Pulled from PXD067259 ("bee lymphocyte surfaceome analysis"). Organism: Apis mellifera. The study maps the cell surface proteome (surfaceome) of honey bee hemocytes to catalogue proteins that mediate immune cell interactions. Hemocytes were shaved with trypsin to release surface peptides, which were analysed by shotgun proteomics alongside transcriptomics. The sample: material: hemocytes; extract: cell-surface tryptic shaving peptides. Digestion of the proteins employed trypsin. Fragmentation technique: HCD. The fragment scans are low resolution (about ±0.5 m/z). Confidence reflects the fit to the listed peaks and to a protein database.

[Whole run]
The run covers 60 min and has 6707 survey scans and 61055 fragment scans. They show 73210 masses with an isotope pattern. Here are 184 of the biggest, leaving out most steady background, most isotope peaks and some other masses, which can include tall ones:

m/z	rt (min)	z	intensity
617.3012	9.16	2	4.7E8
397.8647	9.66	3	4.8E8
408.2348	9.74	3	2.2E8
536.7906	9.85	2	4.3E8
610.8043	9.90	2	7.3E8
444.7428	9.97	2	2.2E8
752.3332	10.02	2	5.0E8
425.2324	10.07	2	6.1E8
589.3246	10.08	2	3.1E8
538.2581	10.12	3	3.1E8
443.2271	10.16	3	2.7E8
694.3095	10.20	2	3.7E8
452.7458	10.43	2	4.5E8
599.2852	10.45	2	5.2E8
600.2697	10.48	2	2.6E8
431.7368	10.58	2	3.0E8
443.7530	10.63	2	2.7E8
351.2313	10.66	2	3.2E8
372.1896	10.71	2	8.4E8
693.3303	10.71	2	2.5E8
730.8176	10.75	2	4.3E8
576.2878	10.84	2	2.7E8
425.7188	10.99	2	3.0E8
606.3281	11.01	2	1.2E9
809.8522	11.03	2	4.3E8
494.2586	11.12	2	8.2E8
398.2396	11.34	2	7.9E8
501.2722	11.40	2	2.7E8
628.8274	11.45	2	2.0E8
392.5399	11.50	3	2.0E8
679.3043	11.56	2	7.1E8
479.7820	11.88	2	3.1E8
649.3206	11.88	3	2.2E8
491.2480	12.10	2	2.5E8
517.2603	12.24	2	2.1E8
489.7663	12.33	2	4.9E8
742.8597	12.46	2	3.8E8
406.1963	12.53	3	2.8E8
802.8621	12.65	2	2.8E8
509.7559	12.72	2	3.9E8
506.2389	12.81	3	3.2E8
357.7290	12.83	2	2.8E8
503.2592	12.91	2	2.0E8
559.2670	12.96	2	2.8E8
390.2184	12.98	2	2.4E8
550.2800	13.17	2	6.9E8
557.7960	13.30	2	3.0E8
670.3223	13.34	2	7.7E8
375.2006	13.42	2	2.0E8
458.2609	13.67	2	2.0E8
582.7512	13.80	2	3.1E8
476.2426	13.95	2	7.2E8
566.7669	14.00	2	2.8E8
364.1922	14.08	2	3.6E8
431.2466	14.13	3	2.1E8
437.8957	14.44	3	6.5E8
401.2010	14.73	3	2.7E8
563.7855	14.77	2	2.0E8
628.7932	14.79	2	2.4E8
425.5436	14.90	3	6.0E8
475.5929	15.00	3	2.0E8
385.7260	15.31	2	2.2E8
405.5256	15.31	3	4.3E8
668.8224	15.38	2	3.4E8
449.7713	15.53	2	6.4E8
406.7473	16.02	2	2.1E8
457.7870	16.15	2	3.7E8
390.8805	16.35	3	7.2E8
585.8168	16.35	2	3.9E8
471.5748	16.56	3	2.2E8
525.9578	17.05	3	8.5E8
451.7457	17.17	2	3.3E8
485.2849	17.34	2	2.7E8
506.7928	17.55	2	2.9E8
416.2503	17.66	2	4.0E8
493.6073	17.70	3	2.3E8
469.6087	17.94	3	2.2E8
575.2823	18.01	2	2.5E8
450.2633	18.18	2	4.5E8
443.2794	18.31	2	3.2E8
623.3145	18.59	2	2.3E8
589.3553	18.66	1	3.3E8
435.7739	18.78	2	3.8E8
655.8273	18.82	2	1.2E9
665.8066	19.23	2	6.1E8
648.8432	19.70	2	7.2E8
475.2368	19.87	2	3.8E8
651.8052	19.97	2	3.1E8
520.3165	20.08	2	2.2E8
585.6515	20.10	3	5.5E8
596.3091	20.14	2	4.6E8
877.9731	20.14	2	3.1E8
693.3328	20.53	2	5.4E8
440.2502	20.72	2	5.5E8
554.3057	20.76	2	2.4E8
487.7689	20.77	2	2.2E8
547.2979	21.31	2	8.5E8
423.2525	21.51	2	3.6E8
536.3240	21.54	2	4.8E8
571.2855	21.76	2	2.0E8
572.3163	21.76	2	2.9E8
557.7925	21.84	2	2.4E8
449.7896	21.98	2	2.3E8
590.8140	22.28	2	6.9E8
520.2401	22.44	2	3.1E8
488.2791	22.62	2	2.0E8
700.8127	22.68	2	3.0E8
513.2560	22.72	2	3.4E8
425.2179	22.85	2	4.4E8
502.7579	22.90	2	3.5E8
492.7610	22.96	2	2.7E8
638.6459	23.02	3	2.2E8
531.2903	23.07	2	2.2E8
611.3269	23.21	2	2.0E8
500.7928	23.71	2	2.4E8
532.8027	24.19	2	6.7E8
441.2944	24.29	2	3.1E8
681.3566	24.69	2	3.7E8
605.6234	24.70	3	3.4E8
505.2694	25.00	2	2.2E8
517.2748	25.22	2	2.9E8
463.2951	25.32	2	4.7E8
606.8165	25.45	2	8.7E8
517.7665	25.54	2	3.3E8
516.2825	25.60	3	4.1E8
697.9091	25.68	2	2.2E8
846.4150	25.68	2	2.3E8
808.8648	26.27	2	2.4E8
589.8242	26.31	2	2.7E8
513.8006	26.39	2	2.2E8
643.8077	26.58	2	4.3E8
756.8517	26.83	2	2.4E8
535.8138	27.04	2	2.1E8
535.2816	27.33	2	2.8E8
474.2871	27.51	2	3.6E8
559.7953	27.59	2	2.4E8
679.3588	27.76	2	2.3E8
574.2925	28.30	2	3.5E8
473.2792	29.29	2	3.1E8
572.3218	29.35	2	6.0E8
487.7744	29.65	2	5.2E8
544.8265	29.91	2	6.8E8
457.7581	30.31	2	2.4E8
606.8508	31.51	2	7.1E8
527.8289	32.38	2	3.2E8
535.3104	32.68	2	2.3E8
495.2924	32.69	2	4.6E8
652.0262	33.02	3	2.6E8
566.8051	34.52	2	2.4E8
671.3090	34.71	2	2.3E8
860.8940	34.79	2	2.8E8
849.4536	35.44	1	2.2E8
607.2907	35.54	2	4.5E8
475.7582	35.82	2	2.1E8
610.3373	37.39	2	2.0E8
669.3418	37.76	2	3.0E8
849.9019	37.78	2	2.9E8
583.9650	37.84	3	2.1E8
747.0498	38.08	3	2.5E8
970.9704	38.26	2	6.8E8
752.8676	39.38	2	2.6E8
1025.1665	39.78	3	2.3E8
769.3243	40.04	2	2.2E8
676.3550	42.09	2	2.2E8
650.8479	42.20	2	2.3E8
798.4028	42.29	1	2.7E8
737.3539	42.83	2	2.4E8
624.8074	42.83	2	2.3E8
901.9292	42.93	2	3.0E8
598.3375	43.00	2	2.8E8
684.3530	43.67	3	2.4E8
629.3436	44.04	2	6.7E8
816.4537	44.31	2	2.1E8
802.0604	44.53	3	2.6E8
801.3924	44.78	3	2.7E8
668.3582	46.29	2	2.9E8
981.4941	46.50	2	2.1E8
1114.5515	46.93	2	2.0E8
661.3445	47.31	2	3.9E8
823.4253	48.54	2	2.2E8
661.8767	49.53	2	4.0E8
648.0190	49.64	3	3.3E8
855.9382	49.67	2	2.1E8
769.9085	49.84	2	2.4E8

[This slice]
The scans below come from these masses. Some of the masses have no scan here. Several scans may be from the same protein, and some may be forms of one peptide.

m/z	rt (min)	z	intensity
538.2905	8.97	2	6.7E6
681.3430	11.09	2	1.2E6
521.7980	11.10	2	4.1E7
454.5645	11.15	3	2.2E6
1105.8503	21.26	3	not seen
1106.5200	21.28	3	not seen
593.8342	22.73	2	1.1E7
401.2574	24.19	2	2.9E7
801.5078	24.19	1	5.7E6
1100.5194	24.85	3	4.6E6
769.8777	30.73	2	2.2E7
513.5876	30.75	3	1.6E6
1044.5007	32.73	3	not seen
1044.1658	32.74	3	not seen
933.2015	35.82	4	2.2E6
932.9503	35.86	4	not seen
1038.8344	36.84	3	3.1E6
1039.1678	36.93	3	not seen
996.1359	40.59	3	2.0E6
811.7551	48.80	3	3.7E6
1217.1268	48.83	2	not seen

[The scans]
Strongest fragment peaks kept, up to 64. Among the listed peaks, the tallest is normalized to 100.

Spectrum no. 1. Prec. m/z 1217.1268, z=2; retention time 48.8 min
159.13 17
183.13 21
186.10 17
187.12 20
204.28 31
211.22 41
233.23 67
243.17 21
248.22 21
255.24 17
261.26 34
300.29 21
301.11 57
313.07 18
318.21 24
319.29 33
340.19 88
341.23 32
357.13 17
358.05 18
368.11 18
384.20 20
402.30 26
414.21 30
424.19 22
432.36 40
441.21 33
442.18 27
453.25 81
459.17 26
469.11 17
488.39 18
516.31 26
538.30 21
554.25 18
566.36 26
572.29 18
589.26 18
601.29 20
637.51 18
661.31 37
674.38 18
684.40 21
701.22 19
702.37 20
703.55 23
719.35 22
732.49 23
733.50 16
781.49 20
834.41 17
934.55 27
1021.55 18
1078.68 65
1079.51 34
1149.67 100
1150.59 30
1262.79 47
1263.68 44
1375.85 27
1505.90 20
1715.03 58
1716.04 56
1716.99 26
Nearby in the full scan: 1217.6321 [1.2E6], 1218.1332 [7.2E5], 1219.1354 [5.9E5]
Top hit: FIGENGTPLEIIAGSTTANDLATK (confident)
From: UBX domain-containing protein 4 (408433, A0A7M7TER6)
Assignments:
233.23  a2
243.17  b2-H2O
248.22  y2
261.26  b2
300.29  b3-H2O
318.21  b3
319.29  y3
432.36  y4
566.36  y12-H2O^2
601.29  b6-NH3
661.31  y6
702.37  b7-NH3
719.35  b7
732.49  y7
934.55  y9
1021.55  y10
1078.68  y11
1079.51  y11+i
1149.67  y12
1150.59  y12+i
1262.79  y13
1263.68  y13+i
1375.85  y14
1715.03  y17
1716.04  y17+i

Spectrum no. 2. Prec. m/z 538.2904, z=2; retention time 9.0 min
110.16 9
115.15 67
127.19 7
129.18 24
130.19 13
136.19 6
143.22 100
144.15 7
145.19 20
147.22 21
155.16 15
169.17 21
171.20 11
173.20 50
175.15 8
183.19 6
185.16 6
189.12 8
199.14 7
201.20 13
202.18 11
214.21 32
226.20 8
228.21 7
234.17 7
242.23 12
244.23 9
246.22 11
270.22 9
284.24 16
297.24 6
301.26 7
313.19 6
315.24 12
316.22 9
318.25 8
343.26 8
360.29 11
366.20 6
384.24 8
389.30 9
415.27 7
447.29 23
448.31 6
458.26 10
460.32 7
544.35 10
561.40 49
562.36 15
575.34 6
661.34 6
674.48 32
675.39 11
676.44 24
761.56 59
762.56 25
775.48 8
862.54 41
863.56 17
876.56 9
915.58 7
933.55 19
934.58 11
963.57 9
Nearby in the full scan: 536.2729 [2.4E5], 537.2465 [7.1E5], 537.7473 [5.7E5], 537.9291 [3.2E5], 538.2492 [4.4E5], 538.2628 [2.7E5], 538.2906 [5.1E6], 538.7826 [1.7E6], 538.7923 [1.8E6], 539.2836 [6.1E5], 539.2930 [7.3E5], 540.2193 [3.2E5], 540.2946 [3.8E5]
Top hit: AAATSINSNVK (confident)
From: UBX domain-containing protein 4 (408433, A0A7M7TER6)
Assignments:
115.15  a2
129.18  y1-H2O
143.22  b2
147.22  y1
214.21  b3
228.21  y2-H2O
246.22  y2
297.24  b4-H2O
315.24  b4
343.26  y3-NH3
360.29  y3
384.24  b5-H2O
447.29  y4
448.31  y4+i
544.35  y5-NH3
561.40  y5
562.36  y5+i
674.48  y6
675.39  y6+i
761.56  y7
762.56  y7+i
862.54  y8
863.56  y8+i
915.58  y9-H2O
933.55  y9
934.58  y9+i

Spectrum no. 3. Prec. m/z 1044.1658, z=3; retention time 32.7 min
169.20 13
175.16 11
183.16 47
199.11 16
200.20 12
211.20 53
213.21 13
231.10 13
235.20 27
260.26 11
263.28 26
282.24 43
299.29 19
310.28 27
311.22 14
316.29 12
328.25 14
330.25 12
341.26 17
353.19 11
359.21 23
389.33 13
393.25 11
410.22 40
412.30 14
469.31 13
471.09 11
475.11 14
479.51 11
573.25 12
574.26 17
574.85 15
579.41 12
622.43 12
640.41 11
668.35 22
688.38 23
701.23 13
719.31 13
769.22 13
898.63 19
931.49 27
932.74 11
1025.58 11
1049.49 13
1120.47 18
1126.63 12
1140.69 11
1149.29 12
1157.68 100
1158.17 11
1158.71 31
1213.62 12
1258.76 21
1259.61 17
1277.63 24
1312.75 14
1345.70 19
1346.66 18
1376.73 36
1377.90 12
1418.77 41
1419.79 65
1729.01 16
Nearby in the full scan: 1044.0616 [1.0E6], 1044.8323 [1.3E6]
Top hit: KDDNVM(ox)ESNVEVPLAQSTPENESNNIIK (probable)
From: UBX domain-containing protein 4 (408433, A0A7M7TER6)
Assignments:
260.26  y2
341.26  b3-H2O
359.21  b3
469.31  y4-H2O
574.85  b10^2
579.41  y10^2
688.38  y6
719.31  b6
931.49  y8
1049.49  b9
1140.69  y10-NH3
1157.68  y10
1258.76  y11
1277.63  b11
1345.70  y12
1346.66  y12+i
1376.73  b12
1377.90  b12+i

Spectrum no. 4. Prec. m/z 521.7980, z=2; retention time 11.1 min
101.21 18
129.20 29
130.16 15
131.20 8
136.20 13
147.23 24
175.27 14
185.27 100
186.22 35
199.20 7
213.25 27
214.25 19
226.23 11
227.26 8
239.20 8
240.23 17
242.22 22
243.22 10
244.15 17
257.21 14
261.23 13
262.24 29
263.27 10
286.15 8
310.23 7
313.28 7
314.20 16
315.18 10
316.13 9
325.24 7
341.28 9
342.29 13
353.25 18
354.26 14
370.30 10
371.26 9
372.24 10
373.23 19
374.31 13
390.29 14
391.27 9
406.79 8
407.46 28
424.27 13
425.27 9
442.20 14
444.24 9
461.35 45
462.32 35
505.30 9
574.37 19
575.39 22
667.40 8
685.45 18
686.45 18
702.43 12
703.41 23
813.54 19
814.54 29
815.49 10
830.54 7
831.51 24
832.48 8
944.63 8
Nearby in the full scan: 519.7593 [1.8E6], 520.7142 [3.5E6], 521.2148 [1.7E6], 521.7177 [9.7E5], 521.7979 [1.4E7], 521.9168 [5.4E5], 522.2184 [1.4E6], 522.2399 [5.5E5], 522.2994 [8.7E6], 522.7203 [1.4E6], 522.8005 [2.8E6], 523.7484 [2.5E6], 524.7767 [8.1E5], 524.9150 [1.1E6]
Top hit: VLQQIAQDK (confident)
From: UBX domain-containing protein 4 (408433, A0A7M7TER6)
Assignments:
129.20  y1-H2O
147.23  y1
185.27  a2
213.25  b2
262.24  y2
313.28  a3
341.28  b3
372.24  y3-H2O
373.23  y3-NH3
390.29  y3
406.79  y7-H2O^2
461.35  y4
574.37  y5
685.45  y6-NH3
702.43  y6
813.54  y7-NH3
830.54  y7

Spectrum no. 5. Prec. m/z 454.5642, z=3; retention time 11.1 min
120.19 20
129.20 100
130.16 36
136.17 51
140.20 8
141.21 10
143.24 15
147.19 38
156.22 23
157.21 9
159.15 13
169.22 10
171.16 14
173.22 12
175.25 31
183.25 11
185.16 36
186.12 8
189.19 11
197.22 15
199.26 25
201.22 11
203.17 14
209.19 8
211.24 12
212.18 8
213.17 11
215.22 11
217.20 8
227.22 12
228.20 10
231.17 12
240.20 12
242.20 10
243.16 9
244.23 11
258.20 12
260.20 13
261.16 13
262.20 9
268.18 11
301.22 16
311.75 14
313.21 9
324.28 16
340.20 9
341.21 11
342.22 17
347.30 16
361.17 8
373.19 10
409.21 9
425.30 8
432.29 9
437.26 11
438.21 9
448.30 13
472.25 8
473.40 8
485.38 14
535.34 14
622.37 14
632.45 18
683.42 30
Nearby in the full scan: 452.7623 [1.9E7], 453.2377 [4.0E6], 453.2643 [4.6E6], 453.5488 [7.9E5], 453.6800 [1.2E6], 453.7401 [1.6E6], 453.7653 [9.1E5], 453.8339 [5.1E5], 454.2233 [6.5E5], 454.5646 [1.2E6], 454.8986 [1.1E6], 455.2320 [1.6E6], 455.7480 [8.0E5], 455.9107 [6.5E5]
Top hit: DDIKEEPSTSLK (confident)
From: UBX domain-containing protein 4 (408433, A0A7M7TER6)
Assignments:
129.20  y1-H2O
147.19  y1
231.17  b2
242.20  y2-H2O
260.20  y2
301.22  b5^2
347.30  y3
448.30  y4
472.25  b4
535.34  y5
632.45  y6

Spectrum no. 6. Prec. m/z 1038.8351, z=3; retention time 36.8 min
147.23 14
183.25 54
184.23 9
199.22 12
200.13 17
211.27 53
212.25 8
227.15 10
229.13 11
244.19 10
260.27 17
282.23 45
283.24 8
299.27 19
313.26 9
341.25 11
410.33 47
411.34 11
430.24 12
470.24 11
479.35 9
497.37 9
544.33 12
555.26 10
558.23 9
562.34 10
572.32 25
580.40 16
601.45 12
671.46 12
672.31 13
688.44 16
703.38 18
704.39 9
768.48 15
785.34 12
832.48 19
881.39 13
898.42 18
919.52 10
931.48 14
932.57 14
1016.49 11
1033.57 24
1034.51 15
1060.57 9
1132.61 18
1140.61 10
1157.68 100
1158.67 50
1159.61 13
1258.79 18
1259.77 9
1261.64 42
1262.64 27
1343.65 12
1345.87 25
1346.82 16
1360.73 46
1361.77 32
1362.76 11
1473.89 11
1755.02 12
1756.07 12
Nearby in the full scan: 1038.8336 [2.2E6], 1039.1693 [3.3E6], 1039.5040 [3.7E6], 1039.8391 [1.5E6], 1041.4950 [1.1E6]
Compared with scan 3, the neutral mass is about 15.99 Da lighter. The peaks in common include scan 3's y2, y6, y8, y10, y11 and y12. Shifted by that mass: that scan's b6 to 703.38, b9 to 1033.57, b11 to 1261.64, b12 to 1360.73.
Top hit: KDDNVMESNVEVPLAQSTPENESNNIIK (confident)
From: UBX domain-containing protein 4 (408433, A0A7M7TER6)
Assignments:
147.23  y1
227.15  b2-NH3
244.19  b2
260.27  y2
341.25  b3-H2O
544.33  a5
555.26  b5-NH3
572.32  b5
601.45  y5
671.46  y6-NH3
688.44  y6
703.38  b6
704.39  b6+i
832.48  b7
919.52  b8
931.48  y8
1016.49  b9-NH3
1033.57  b9
1034.51  b9+i
1060.57  y9
1132.61  b10
1140.61  y10-NH3 or b21-H2O^2
1157.68  y10
1158.67  y10+i
1258.79  y11
1259.77  y11+i
1261.64  b11
1262.64  b11+i
1343.65  b12-NH3
1345.87  y12
1346.82  y12+i
1360.73  b12
1361.77  b12+i
1473.89  y13
1755.02  y16
1756.07  y16+i

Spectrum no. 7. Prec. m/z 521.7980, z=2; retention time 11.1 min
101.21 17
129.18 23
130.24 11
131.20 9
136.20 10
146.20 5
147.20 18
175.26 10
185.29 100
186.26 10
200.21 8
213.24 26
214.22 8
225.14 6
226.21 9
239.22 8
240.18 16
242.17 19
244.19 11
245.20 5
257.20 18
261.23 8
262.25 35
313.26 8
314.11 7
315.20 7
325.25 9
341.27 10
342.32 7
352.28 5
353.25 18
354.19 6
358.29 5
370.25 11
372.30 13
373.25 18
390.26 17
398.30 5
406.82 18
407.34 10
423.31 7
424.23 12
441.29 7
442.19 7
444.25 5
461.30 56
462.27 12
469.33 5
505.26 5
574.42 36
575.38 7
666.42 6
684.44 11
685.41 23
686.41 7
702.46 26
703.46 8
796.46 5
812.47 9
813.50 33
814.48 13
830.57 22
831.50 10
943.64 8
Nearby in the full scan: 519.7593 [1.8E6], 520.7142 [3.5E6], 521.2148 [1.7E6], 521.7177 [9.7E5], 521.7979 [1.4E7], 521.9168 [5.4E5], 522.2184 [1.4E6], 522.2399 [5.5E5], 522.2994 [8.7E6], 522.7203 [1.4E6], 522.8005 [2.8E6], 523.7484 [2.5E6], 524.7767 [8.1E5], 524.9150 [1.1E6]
Same precursor as scan 4 and at about the same time. Shared peaks include scan 4's b3, y1, y2, y3, y4, y5, y6 and y7.
Top hit: VLQQIAQDK (confident)
From: UBX domain-containing protein 4 (408433, A0A7M7TER6)
Assignments:
129.18  y1-H2O
147.20  y1
185.29  a2
213.24  b2
244.19  y2-H2O
262.25  y2
313.26  a3
341.27  b3
372.30  y3-H2O
373.25  y3-NH3
390.26  y3
441.29  a4
444.25  y4-NH3
461.30  y4
462.27  y4+i
469.33  b4
574.42  y5
575.38  y5+i
684.44  y6-H2O
685.41  y6-NH3
686.41  y6-NH3+i
702.46  y6
703.46  y6+i
812.47  y7-H2O
813.50  y7-NH3
814.48  y7-NH3+i
830.57  y7
831.50  y7+i
943.64  y8

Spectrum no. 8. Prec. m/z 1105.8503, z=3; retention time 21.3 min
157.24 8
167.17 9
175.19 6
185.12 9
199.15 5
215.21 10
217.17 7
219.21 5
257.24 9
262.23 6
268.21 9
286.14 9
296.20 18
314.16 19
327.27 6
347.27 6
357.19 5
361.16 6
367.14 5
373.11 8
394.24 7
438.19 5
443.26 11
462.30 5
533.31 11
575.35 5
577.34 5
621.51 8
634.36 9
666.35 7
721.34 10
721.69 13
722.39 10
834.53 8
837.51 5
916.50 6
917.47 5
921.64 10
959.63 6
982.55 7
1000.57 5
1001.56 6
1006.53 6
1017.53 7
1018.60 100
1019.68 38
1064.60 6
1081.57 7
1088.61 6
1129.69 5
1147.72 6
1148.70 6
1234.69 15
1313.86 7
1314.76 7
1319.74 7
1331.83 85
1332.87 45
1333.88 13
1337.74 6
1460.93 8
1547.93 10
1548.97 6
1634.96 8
Top hit: ELAM(ox)QQQHVQQQSESSEPSEPSISTATVSR (confident)
From: UBX domain-containing protein 4 (408433, A0A7M7TER6)
Assignments:
157.24  y1-H2O
175.19  y1
215.21  a2
262.23  y2
286.14  a3
296.20  b3-H2O
314.16  b3
443.26  b4-H2O
462.30  y4
533.31  y5
634.36  y6
666.35  y13^2
721.69  y7
834.53  y8
921.64  y9
982.55  b8
1000.57  y10-H2O
1018.60  y10
1019.68  y10+i
1064.60  b9-NH3
1081.57  b9
1129.69  y11-H2O
1147.72  y11
1234.69  y12
1313.86  y13-H2O
1314.76  y13-NH3
1319.74  b11-H2O
1331.83  y13
1332.87  y13+i
1337.74  b11
1460.93  y14
1547.93  y15
1548.97  y15+i
1634.96  y16

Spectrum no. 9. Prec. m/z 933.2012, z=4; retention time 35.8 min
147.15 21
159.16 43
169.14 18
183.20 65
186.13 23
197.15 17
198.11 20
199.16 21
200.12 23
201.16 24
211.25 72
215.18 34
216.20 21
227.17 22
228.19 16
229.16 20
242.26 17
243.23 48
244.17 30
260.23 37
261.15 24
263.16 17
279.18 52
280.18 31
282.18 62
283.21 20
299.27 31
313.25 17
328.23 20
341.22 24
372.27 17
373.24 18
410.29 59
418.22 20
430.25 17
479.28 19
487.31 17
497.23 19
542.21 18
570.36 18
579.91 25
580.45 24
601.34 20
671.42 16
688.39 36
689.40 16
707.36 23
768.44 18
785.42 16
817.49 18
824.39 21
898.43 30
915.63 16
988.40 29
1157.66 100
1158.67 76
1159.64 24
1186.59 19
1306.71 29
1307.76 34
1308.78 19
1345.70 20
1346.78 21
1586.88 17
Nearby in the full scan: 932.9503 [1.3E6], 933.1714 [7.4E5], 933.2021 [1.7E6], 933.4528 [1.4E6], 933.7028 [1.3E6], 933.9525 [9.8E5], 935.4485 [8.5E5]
Top hit: IEEDKKDDNVMESNVEVPLAQSTPENESNNIIK selected as M+1 (probable)
From: UBX domain-containing protein 4 (408433, A0A7M7TER6)
Assignments:
147.15  y1
215.18  a2
242.26  y2-H2O
243.23  b2
260.23  y2
372.27  b3
373.24  y3
487.31  y4 or b4
601.34  y5
671.42  y6-NH3
688.39  y6
689.40  y6+i
817.49  y7
824.39  b14^2 or b22^3
988.40  b17^2
1157.66  y10
1158.67  y10+i
1186.59  b10
1345.70  y12
1346.78  y12+i

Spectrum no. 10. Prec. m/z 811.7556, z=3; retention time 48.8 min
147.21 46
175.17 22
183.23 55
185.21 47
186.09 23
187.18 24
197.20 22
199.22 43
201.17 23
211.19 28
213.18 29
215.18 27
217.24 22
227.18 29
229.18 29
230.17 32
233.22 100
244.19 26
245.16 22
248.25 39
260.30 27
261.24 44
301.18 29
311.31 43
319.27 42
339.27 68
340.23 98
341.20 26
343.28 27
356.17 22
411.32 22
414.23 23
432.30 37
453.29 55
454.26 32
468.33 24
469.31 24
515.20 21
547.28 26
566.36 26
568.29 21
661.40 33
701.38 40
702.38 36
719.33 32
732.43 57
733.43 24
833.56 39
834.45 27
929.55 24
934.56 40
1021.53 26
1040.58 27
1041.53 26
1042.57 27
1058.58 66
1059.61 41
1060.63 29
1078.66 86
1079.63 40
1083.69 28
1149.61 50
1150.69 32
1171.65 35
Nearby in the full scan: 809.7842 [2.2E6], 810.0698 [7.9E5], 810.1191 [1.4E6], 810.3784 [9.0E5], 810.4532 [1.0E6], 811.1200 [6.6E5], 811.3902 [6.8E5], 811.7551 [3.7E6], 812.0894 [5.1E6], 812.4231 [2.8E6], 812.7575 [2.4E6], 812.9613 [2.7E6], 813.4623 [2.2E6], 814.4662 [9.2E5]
The same neutral mass as scan 1, in a different charge state and at about the same time. Shared peaks include scan 1's y3, y4, y6, y7, y9, y10, y11 and y12.
Top hit: FIGENGTPLEIIAGSTTANDLATK (confident)
From: UBX domain-containing protein 4 (408433, A0A7M7TER6)
Assignments:
147.21  y1
233.22  a2
248.25  y2
261.24  b2
319.27  y3
432.30  y4
547.28  y5
566.36  y12-H2O^2
661.40  y6
701.38  b7-H2O
719.33  b7
732.43  y7
733.43  y7+i
833.56  y8
929.55  b9
934.56  y9
1021.53  y10
1040.58  b10-H2O
1058.58  b10 or y21^2
1078.66  y11
1079.63  y11+i
1149.61  y12
1150.69  y12+i
1171.65  b11

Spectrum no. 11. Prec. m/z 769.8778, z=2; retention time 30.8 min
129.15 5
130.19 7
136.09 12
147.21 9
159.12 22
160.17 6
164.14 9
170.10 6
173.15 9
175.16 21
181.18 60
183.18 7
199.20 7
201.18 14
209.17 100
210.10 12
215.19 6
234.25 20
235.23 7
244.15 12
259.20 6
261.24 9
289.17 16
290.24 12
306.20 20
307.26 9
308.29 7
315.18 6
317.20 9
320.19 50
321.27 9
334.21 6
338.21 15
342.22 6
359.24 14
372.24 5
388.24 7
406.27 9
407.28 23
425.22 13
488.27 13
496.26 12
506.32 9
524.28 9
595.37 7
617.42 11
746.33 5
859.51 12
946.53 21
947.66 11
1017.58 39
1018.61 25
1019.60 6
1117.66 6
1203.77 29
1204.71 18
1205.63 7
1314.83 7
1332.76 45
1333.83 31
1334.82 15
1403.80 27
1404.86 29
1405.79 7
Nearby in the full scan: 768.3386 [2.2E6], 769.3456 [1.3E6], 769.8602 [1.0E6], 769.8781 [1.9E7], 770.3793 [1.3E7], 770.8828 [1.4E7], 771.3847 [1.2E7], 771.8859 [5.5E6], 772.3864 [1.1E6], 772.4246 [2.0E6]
Top hit: WFEGSINEAVATSK (probable)
From: UBX domain-containing protein 4 (408433, A0A7M7TER6)
Assignments:
129.15  y1-H2O
130.19  y1-NH3
147.21  y1
234.25  y2
306.20  a2
334.21  b2
388.24  y4-H2O
406.27  y4
488.27  y5-NH3
946.53  b8-NH3
947.66  b8-NH3+i
1017.58  b9-NH3
1018.61  b9-NH3+i

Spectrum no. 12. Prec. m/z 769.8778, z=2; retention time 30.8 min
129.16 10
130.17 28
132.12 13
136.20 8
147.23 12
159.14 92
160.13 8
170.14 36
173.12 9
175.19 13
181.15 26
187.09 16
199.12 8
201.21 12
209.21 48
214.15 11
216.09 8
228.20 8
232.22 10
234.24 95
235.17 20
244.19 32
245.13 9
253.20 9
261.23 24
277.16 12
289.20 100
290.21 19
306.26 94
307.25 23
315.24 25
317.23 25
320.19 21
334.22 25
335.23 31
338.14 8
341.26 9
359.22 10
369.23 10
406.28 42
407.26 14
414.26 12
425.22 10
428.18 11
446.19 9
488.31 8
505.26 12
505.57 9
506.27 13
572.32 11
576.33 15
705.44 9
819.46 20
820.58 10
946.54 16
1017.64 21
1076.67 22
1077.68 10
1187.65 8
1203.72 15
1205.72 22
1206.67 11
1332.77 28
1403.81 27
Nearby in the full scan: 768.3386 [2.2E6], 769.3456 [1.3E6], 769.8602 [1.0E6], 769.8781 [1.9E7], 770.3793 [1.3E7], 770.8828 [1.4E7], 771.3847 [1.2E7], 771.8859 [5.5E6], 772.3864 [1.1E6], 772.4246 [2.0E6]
Same precursor as scan 11 and at about the same time. The peaks in common include that scan's b2, y1, y2 and y4.
Top hit: WFEGSINEAVATSK (confident)
From: UBX domain-containing protein 4 (408433, A0A7M7TER6)
Assignments:
129.16  y1-H2O
130.17  y1-NH3
147.23  y1
216.09  y2-H2O
234.24  y2
306.26  a2
317.23  y3-H2O or b2-NH3
334.22  b2
335.23  y3
406.28  y4
407.26  y4+i
488.31  y5-NH3
505.26  y5
576.33  y6
705.44  y7
819.46  y8
820.58  y8+i
946.54  b8-NH3
1076.67  y11
1077.68  y11+i
1187.65  y12-H2O or b11-NH3
1205.72  y12
1206.67  y12+i

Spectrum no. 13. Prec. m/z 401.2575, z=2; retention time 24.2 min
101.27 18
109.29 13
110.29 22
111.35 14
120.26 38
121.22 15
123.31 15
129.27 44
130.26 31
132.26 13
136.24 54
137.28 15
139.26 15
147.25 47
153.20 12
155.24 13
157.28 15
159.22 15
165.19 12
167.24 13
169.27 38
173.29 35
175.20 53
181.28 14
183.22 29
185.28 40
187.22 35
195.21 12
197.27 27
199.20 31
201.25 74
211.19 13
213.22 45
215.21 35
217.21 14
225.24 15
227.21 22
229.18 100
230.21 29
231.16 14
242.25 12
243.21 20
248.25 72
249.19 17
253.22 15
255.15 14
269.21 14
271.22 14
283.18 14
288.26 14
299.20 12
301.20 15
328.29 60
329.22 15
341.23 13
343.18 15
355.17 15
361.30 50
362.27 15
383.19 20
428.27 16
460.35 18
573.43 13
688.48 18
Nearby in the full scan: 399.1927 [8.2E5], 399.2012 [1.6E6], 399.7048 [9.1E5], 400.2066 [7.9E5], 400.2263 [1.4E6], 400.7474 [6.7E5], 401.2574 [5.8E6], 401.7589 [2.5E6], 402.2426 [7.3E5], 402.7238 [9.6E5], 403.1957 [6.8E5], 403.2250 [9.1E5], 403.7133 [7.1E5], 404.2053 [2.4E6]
Top hit: IDLVLTK (probable)
From: UBX domain-containing protein 4 (408433, A0A7M7TER6)
Assignments:
147.25  y1
201.25  a2
211.19  b2-H2O
229.18  b2
248.25  y2
361.30  y3
362.27  y3+i
460.35  y4
573.43  y5
688.48  y6

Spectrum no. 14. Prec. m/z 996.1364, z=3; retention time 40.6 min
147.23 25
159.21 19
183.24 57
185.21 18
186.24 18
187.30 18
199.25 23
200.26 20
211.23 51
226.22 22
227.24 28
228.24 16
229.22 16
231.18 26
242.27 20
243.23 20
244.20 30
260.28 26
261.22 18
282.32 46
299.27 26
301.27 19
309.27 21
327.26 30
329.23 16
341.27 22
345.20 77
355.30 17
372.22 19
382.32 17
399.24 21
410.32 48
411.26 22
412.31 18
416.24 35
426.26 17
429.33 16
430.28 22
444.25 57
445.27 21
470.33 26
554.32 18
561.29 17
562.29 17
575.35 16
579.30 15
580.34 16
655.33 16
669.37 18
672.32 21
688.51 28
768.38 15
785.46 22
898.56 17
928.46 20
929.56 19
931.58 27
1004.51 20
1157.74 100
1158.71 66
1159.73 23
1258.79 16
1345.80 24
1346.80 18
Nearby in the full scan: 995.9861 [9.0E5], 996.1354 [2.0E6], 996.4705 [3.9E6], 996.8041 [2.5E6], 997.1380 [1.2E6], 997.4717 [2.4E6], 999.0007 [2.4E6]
Relative to scan 6, this peptide measures about 128.10 Da lighter. The peaks in common include scan 6's y1, y2, y6, y8, y10, y11 and y12. Moved by the same mass: that scan's b5 to 444.25 (b4 here), b6 to 575.35 (b5 here), b10 to 1004.51 (b9 here).
Top hit: DDNVMESNVEVPLAQSTPENESNNIIK (confident)
From: UBX domain-containing protein 4 (408433, A0A7M7TER6)
Assignments:
147.23  y1
231.18  b2
242.27  y2-H2O
243.23  y2-NH3
260.28  y2
301.27  y5^2
327.26  b3-H2O
345.20  b3
416.24  a4
426.26  b4-H2O
444.25  b4
445.27  b4+i
575.35  b5
688.51  y6
931.58  y8
1004.51  b9
1157.74  y10
1158.71  y10+i
1258.79  y11
1345.80  y12
1346.80  y12+i

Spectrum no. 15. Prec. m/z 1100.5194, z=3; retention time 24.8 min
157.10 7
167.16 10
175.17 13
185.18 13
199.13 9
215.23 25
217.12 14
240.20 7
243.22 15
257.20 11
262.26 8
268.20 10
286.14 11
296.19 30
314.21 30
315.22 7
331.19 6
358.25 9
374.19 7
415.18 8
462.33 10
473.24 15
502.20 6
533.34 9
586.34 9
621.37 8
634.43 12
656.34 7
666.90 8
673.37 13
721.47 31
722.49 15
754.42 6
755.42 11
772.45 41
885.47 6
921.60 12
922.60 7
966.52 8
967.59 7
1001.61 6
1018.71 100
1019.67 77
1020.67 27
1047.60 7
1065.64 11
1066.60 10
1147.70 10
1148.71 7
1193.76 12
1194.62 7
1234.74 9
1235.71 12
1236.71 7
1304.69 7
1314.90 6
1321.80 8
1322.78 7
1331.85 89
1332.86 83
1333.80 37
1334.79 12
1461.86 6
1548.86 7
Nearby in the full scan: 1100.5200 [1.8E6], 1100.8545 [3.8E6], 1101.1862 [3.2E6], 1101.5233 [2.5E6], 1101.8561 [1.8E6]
Compared with scan 8, the neutral mass is about 15.99 Da lighter. Recurring here: that scan's y5, y6, y7, y9, y10, y11, y12 and y13. Moved by the same mass: that scan's b8 to 966.52, b9 to 1065.64, b11 to 1321.80.
Top hit: ELAMQQQHVQQQSESSEPSEPSISTATVSR (confident)
From: UBX domain-containing protein 4 (408433, A0A7M7TER6)
Assignments:
157.10  y1-H2O
175.17  y1
215.23  a2
243.22  b2
262.26  y2
296.19  b3-H2O
314.21  b3
462.33  y4
533.34  y5
634.43  y6
673.37  a6
721.47  y7
722.49  y7+i
921.60  y9
922.60  y9+i
966.52  b8
1001.61  y10-NH3
1018.71  y10
1019.67  y10+i
1047.60  b9-H2O
1065.64  b9
1147.70  y11
1148.71  y11+i
1193.76  b10
1194.62  b10+i
1234.74  y12
1304.69  b11-NH3
1321.80  b11
1322.78  b11+i
1331.85  y13
1332.86  y13+i

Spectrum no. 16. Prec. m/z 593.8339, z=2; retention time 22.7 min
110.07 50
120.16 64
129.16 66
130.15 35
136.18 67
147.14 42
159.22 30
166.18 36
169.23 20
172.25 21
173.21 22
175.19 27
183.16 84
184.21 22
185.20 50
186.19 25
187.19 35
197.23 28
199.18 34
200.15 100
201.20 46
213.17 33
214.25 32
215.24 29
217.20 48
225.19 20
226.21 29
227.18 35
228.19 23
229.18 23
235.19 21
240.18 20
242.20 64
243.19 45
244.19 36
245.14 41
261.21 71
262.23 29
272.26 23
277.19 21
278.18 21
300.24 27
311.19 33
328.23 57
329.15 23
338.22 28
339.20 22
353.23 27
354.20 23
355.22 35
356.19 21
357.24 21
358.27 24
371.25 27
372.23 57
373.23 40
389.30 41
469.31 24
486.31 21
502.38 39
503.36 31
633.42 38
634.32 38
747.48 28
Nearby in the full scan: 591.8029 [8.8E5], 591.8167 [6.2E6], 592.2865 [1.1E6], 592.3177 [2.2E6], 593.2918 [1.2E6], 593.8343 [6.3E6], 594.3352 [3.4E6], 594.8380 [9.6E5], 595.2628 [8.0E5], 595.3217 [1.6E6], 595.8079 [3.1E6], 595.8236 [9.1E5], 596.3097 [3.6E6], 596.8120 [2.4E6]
Top hit: AQQLIMLQNK (confident)
From: UBX domain-containing protein 4 (408433, A0A7M7TER6)
Assignments:
129.16  y1-H2O
147.14  y1
172.25  a2
183.16  b2-NH3
200.15  b2
261.21  y2
300.24  a3
311.19  b3-NH3
328.23  b3
371.25  y3-H2O
389.30  y3
502.38  y4
633.42  y5

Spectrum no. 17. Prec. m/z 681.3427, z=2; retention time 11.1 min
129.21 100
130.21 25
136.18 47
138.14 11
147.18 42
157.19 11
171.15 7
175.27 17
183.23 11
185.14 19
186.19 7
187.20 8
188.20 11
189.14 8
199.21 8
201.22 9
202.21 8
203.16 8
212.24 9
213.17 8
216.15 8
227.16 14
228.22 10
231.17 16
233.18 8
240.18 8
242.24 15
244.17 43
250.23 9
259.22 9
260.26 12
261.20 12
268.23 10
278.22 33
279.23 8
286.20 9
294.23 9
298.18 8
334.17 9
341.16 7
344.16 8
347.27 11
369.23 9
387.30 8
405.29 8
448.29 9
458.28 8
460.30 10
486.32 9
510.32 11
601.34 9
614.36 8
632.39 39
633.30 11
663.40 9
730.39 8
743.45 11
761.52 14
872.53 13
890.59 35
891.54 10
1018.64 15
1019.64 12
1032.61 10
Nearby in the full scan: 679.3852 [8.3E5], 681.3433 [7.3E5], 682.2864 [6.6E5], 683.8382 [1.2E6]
The same neutral mass as scan 5, at another charge and at about the same time. Shared peaks include that scan's b2, y1, y2, y3, y4 and y6.
Top hit: DDIKEEPSTSLK (confident)
From: UBX domain-containing protein 4 (408433, A0A7M7TER6)
Assignments:
129.21  y1-H2O
147.18  y1
231.17  b2
242.24  y2-H2O
260.26  y2
344.16  b3
347.27  y3
448.29  y4
601.34  b5
614.36  y6-H2O
632.39  y6
633.30  y6+i
730.39  b6
743.45  y7-H2O
761.52  y7
872.53  y8-H2O
890.59  y8
891.54  y8+i
1018.64  y9
1019.64  y9+i

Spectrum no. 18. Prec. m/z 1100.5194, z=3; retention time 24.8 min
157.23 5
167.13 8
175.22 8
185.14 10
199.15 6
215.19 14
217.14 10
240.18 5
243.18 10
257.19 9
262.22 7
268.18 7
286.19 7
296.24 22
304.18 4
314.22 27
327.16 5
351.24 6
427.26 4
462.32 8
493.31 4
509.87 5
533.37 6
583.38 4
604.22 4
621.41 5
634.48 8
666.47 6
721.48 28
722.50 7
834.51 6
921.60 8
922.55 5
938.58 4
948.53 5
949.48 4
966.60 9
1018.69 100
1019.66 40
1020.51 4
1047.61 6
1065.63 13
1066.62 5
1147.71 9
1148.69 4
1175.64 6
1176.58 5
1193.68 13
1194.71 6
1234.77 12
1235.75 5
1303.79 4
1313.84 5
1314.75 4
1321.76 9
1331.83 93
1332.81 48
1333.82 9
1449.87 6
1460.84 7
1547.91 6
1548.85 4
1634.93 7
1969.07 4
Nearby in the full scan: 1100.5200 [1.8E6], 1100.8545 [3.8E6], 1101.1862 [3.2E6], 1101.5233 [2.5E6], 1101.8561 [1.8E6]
Same precursor as scan 15 and at about the same time. Recurring here: scan 15's y5, y6, y7, y9, y10, y11, y12 and y13.
Top hit: ELAMQQQHVQQQSESSEPSEPSISTATVSR (confident)
From: UBX domain-containing protein 4 (408433, A0A7M7TER6)
Assignments:
157.23  y1-H2O
175.22  y1
215.19  a2
243.18  b2
262.22  y2
286.19  a3
296.24  b3-H2O
314.22  b3
351.24  b6^2
427.26  b4-H2O
462.32  y4
509.87  y10^2
533.37  y5
634.48  y6
666.47  y13^2
721.48  y7
722.50  y7+i
834.51  y8
921.60  y9
922.55  y9+i
938.58  a8
948.53  b8-H2O
966.60  b8
1018.69  y10
1019.66  y10+i
1047.61  b9-H2O
1065.63  b9
1066.62  b9+i
1147.71  y11
1148.69  y11+i
1175.64  b10-H2O
1193.68  b10
1194.71  b10+i
1234.77  y12
1235.75  y12+i
1303.79  b11-H2O
1313.84  y13-H2O
1321.76  b11
1331.83  y13
1332.81  y13+i
1449.87  b12
1460.84  y14
1547.91  y15
1548.85  y15+i
1634.93  y16
1969.07  b17

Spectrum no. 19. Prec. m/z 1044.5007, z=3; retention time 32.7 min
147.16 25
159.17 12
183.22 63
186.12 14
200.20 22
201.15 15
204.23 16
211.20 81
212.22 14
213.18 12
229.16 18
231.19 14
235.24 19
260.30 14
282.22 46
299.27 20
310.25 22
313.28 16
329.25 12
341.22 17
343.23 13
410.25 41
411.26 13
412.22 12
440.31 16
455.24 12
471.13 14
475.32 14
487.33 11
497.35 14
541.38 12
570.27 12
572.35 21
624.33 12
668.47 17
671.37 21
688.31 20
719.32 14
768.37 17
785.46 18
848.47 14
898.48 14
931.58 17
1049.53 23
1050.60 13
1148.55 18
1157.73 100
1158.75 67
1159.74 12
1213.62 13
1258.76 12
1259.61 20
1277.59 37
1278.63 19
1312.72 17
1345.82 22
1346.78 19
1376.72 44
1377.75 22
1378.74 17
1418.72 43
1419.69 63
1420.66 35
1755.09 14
Top hit: KDDNVM(ox)ESNVEVPLAQSTPENESNNIIK selected as M+1 (confident)
From: UBX domain-containing protein 4 (408433, A0A7M7TER6)
Assignments:
147.16  y1
260.30  y2
341.22  b3-H2O
455.24  b4-H2O
487.33  y4
572.35  b5
671.37  y6-NH3
719.32  b6
848.47  b7
931.58  y8
1049.53  b9
1050.60  b9+i
1148.55  b10
1157.73  y10 or b21^2
1258.76  y11
1259.61  b11-H2O
1277.59  b11
1278.63  b11+i
1345.82  y12
1346.78  y12+i
1376.72  b12
1377.75  b12+i
1755.09  y16

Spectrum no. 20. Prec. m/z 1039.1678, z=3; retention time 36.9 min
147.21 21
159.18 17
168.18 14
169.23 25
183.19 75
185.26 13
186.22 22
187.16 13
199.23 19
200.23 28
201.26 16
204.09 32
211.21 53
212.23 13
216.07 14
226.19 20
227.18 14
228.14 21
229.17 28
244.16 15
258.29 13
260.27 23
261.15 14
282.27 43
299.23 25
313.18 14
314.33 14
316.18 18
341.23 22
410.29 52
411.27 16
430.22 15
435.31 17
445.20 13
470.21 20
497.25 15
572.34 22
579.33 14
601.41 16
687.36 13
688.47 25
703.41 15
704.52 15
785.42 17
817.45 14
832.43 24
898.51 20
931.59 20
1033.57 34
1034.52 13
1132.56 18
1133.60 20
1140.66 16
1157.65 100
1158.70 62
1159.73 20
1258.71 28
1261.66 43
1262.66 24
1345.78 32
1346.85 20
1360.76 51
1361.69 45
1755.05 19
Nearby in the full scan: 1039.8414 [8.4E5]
Top hit: KDDNVMESNVEVPLAQSTPENESNNIIK selected as M+1 (confident)
From: UBX domain-containing protein 4 (408433, A0A7M7TER6)
Assignments:
147.21  y1
226.19  b2-H2O
244.16  b2
260.27  y2
341.23  b3-H2O
572.34  b5
579.33  y10^2
601.41  y5
688.47  y6
703.41  b6
817.45  y7
832.43  b7
931.59  y8
1132.56  b10
1140.66  y10-NH3 or b21-H2O^2
1157.65  y10
1158.70  y10+i
1258.71  y11
1261.66  b11
1262.66  b11+i
1345.78  y12
1346.85  y12+i
1360.76  b12
1361.69  b12+i
1755.05  y16

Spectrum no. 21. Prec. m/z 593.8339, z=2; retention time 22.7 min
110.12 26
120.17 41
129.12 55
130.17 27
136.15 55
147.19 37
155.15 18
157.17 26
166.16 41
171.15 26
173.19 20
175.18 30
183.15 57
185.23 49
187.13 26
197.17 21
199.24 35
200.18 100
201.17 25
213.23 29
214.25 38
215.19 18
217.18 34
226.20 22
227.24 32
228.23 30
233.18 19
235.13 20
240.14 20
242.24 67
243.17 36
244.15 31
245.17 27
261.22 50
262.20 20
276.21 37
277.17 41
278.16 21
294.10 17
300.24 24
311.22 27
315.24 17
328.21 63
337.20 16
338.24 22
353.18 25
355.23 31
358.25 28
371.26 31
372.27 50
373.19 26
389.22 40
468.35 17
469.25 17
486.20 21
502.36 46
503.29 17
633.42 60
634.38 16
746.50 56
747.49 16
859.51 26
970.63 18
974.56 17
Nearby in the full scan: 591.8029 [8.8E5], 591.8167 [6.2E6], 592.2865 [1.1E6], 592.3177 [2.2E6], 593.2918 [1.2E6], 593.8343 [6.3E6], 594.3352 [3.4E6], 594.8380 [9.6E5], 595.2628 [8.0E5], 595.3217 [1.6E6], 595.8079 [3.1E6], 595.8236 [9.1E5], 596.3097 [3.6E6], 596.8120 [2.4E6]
The same precursor as scan 16 and at about the same time. The peaks in common include that scan's b2, b3, y1, y2, y3, y4 and y5.
Top hit: AQQLIMLQNK (confident)
From: UBX domain-containing protein 4 (408433, A0A7M7TER6)
Assignments:
129.12  y1-H2O
147.19  y1
183.15  b2-NH3
200.18  b2
261.22  y2
300.24  a3
311.22  b3-NH3
328.21  b3
371.26  y3-H2O
389.22  y3
502.36  y4
503.29  y4+i
633.42  y5
634.38  y5+i
746.50  y6
747.49  y6+i
859.51  y7
970.63  y8-NH3

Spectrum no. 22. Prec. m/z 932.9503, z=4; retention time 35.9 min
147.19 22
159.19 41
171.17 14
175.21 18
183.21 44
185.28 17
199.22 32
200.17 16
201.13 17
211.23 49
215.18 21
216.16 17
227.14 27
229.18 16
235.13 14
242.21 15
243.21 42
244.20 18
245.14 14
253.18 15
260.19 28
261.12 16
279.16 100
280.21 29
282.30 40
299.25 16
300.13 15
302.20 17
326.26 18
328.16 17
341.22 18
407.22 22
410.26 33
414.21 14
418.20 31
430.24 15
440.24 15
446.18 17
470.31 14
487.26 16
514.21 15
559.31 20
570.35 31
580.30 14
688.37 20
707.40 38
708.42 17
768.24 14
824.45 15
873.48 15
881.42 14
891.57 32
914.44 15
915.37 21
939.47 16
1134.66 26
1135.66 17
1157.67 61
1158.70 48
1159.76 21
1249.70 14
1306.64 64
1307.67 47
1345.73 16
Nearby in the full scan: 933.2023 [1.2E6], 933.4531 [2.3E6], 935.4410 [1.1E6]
Relative to scan 6, the neutral mass is about 614.29 Da heavier. Shared peaks include that scan's y1, y2, y6, y10 and y12.
Top hit: IEEDKKDDNVMESNVEVPLAQSTPENESNNIIK (probable)
From: UBX domain-containing protein 4 (408433, A0A7M7TER6)
Assignments:
147.19  y1
215.18  a2
242.21  y2-H2O
243.21  b2
260.19  y2
487.26  b4 or y4
688.37  y6
824.45  b14^2 or b22^3
914.44  y8-NH3
1157.67  y10
1158.70  y10+i
1345.73  y12

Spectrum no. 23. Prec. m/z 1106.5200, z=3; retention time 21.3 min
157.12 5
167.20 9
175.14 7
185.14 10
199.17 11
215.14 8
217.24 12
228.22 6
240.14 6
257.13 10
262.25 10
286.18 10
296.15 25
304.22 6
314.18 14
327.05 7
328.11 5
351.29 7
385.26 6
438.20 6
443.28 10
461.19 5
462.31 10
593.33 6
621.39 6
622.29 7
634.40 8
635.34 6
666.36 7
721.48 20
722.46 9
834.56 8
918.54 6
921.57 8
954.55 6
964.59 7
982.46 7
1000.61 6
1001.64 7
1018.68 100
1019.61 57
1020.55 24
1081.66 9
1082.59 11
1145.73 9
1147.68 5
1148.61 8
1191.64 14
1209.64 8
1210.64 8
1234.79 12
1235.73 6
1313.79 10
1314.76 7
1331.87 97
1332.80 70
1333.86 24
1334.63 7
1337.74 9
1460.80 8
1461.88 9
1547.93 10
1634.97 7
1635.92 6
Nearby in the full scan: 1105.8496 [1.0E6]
Top hit: ELAM(ox)QQQHVQQQSESSEPSEPSISTATVSR selected as M+2 (confident)
From: UBX domain-containing protein 4 (408433, A0A7M7TER6)
Assignments:
157.12  y1-H2O
175.14  y1
215.14  a2
262.25  y2
286.18  a3
296.15  b3-H2O
314.18  b3
443.28  b4-H2O
461.19  b4
462.31  y4
634.40  y6
666.36  y13^2
721.48  y7
722.46  y7+i
834.56  y8
921.57  y9
954.55  a8
964.59  b8-H2O
982.46  b8
1000.61  y10-H2O
1018.68  y10
1019.61  y10+i
1081.66  b9
1147.68  y11
1191.64  b10-H2O
1209.64  b10
1234.79  y12
1235.73  y12+i
1313.79  y13-H2O
1331.87  y13
1332.80  y13+i
1337.74  b11
1460.80  y14
1461.88  y14+i
1547.93  y15
1634.97  y16
1635.92  y16+i

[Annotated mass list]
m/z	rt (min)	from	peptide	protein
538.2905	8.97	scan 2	AAATSINSNVK	UBX domain-containing protein 4 (A0A7M7TER6)
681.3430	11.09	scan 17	DDIKEEPSTSLK	UBX domain-containing protein 4 (A0A7M7TER6)
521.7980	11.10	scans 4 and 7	VLQQIAQDK	UBX domain-containing protein 4 (A0A7M7TER6)
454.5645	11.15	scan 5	DDIKEEPSTSLK	UBX domain-containing protein 4 (A0A7M7TER6)
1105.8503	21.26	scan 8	ELAM(ox)QQQHVQQQSESSEPSEPSISTATVSR	UBX domain-containing protein 4 (A0A7M7TER6)
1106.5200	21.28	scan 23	ELAM(ox)QQQHVQQQSESSEPSEPSISTATVSR selected as M+2	UBX domain-containing protein 4 (A0A7M7TER6)
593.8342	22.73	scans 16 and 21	AQQLIMLQNK	UBX domain-containing protein 4 (A0A7M7TER6)
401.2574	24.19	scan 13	IDLVLTK	UBX domain-containing protein 4 (A0A7M7TER6)
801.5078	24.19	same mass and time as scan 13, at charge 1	IDLVLTK	UBX domain-containing protein 4 (A0A7M7TER6)
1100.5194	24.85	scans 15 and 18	ELAMQQQHVQQQSESSEPSEPSISTATVSR	UBX domain-containing protein 4 (A0A7M7TER6)
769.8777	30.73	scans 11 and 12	WFEGSINEAVATSK	UBX domain-containing protein 4 (A0A7M7TER6)
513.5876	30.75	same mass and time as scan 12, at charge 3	WFEGSINEAVATSK	UBX domain-containing protein 4 (A0A7M7TER6)
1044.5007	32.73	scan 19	KDDNVM(ox)ESNVEVPLAQSTPENESNNIIK selected as M+1	UBX domain-containing protein 4 (A0A7M7TER6)
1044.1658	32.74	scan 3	KDDNVM(ox)ESNVEVPLAQSTPENESNNIIK	UBX domain-containing protein 4 (A0A7M7TER6)
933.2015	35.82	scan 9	IEEDKKDDNVMESNVEVPLAQSTPENESNNIIK selected as M+1	UBX domain-containing protein 4 (A0A7M7TER6)
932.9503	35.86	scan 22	IEEDKKDDNVMESNVEVPLAQSTPENESNNIIK	UBX domain-containing protein 4 (A0A7M7TER6)
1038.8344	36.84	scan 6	KDDNVMESNVEVPLAQSTPENESNNIIK	UBX domain-containing protein 4 (A0A7M7TER6)
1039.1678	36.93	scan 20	KDDNVMESNVEVPLAQSTPENESNNIIK selected as M+1	UBX domain-containing protein 4 (A0A7M7TER6)
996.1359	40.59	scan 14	DDNVMESNVEVPLAQSTPENESNNIIK	UBX domain-containing protein 4 (A0A7M7TER6)
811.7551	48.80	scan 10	FIGENGTPLEIIAGSTTANDLATK	UBX domain-containing protein 4 (A0A7M7TER6)
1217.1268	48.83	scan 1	FIGENGTPLEIIAGSTTANDLATK	UBX domain-containing protein 4 (A0A7M7TER6)

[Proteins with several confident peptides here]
- Scans 1, 2, 3, 4, 5, 6, 7, 8, 9, 10, 11, 12, 13, 14, 15, 16, 17, 18, 19, 20, 21, 22 and 23: 11 peptides of UBX domain-containing protein 4 (408433, A0A7M7TER6). These scans cover residues 3-16, 83-113, 131-186, 212-221, 278-286 and 293-322 of its 521 residues.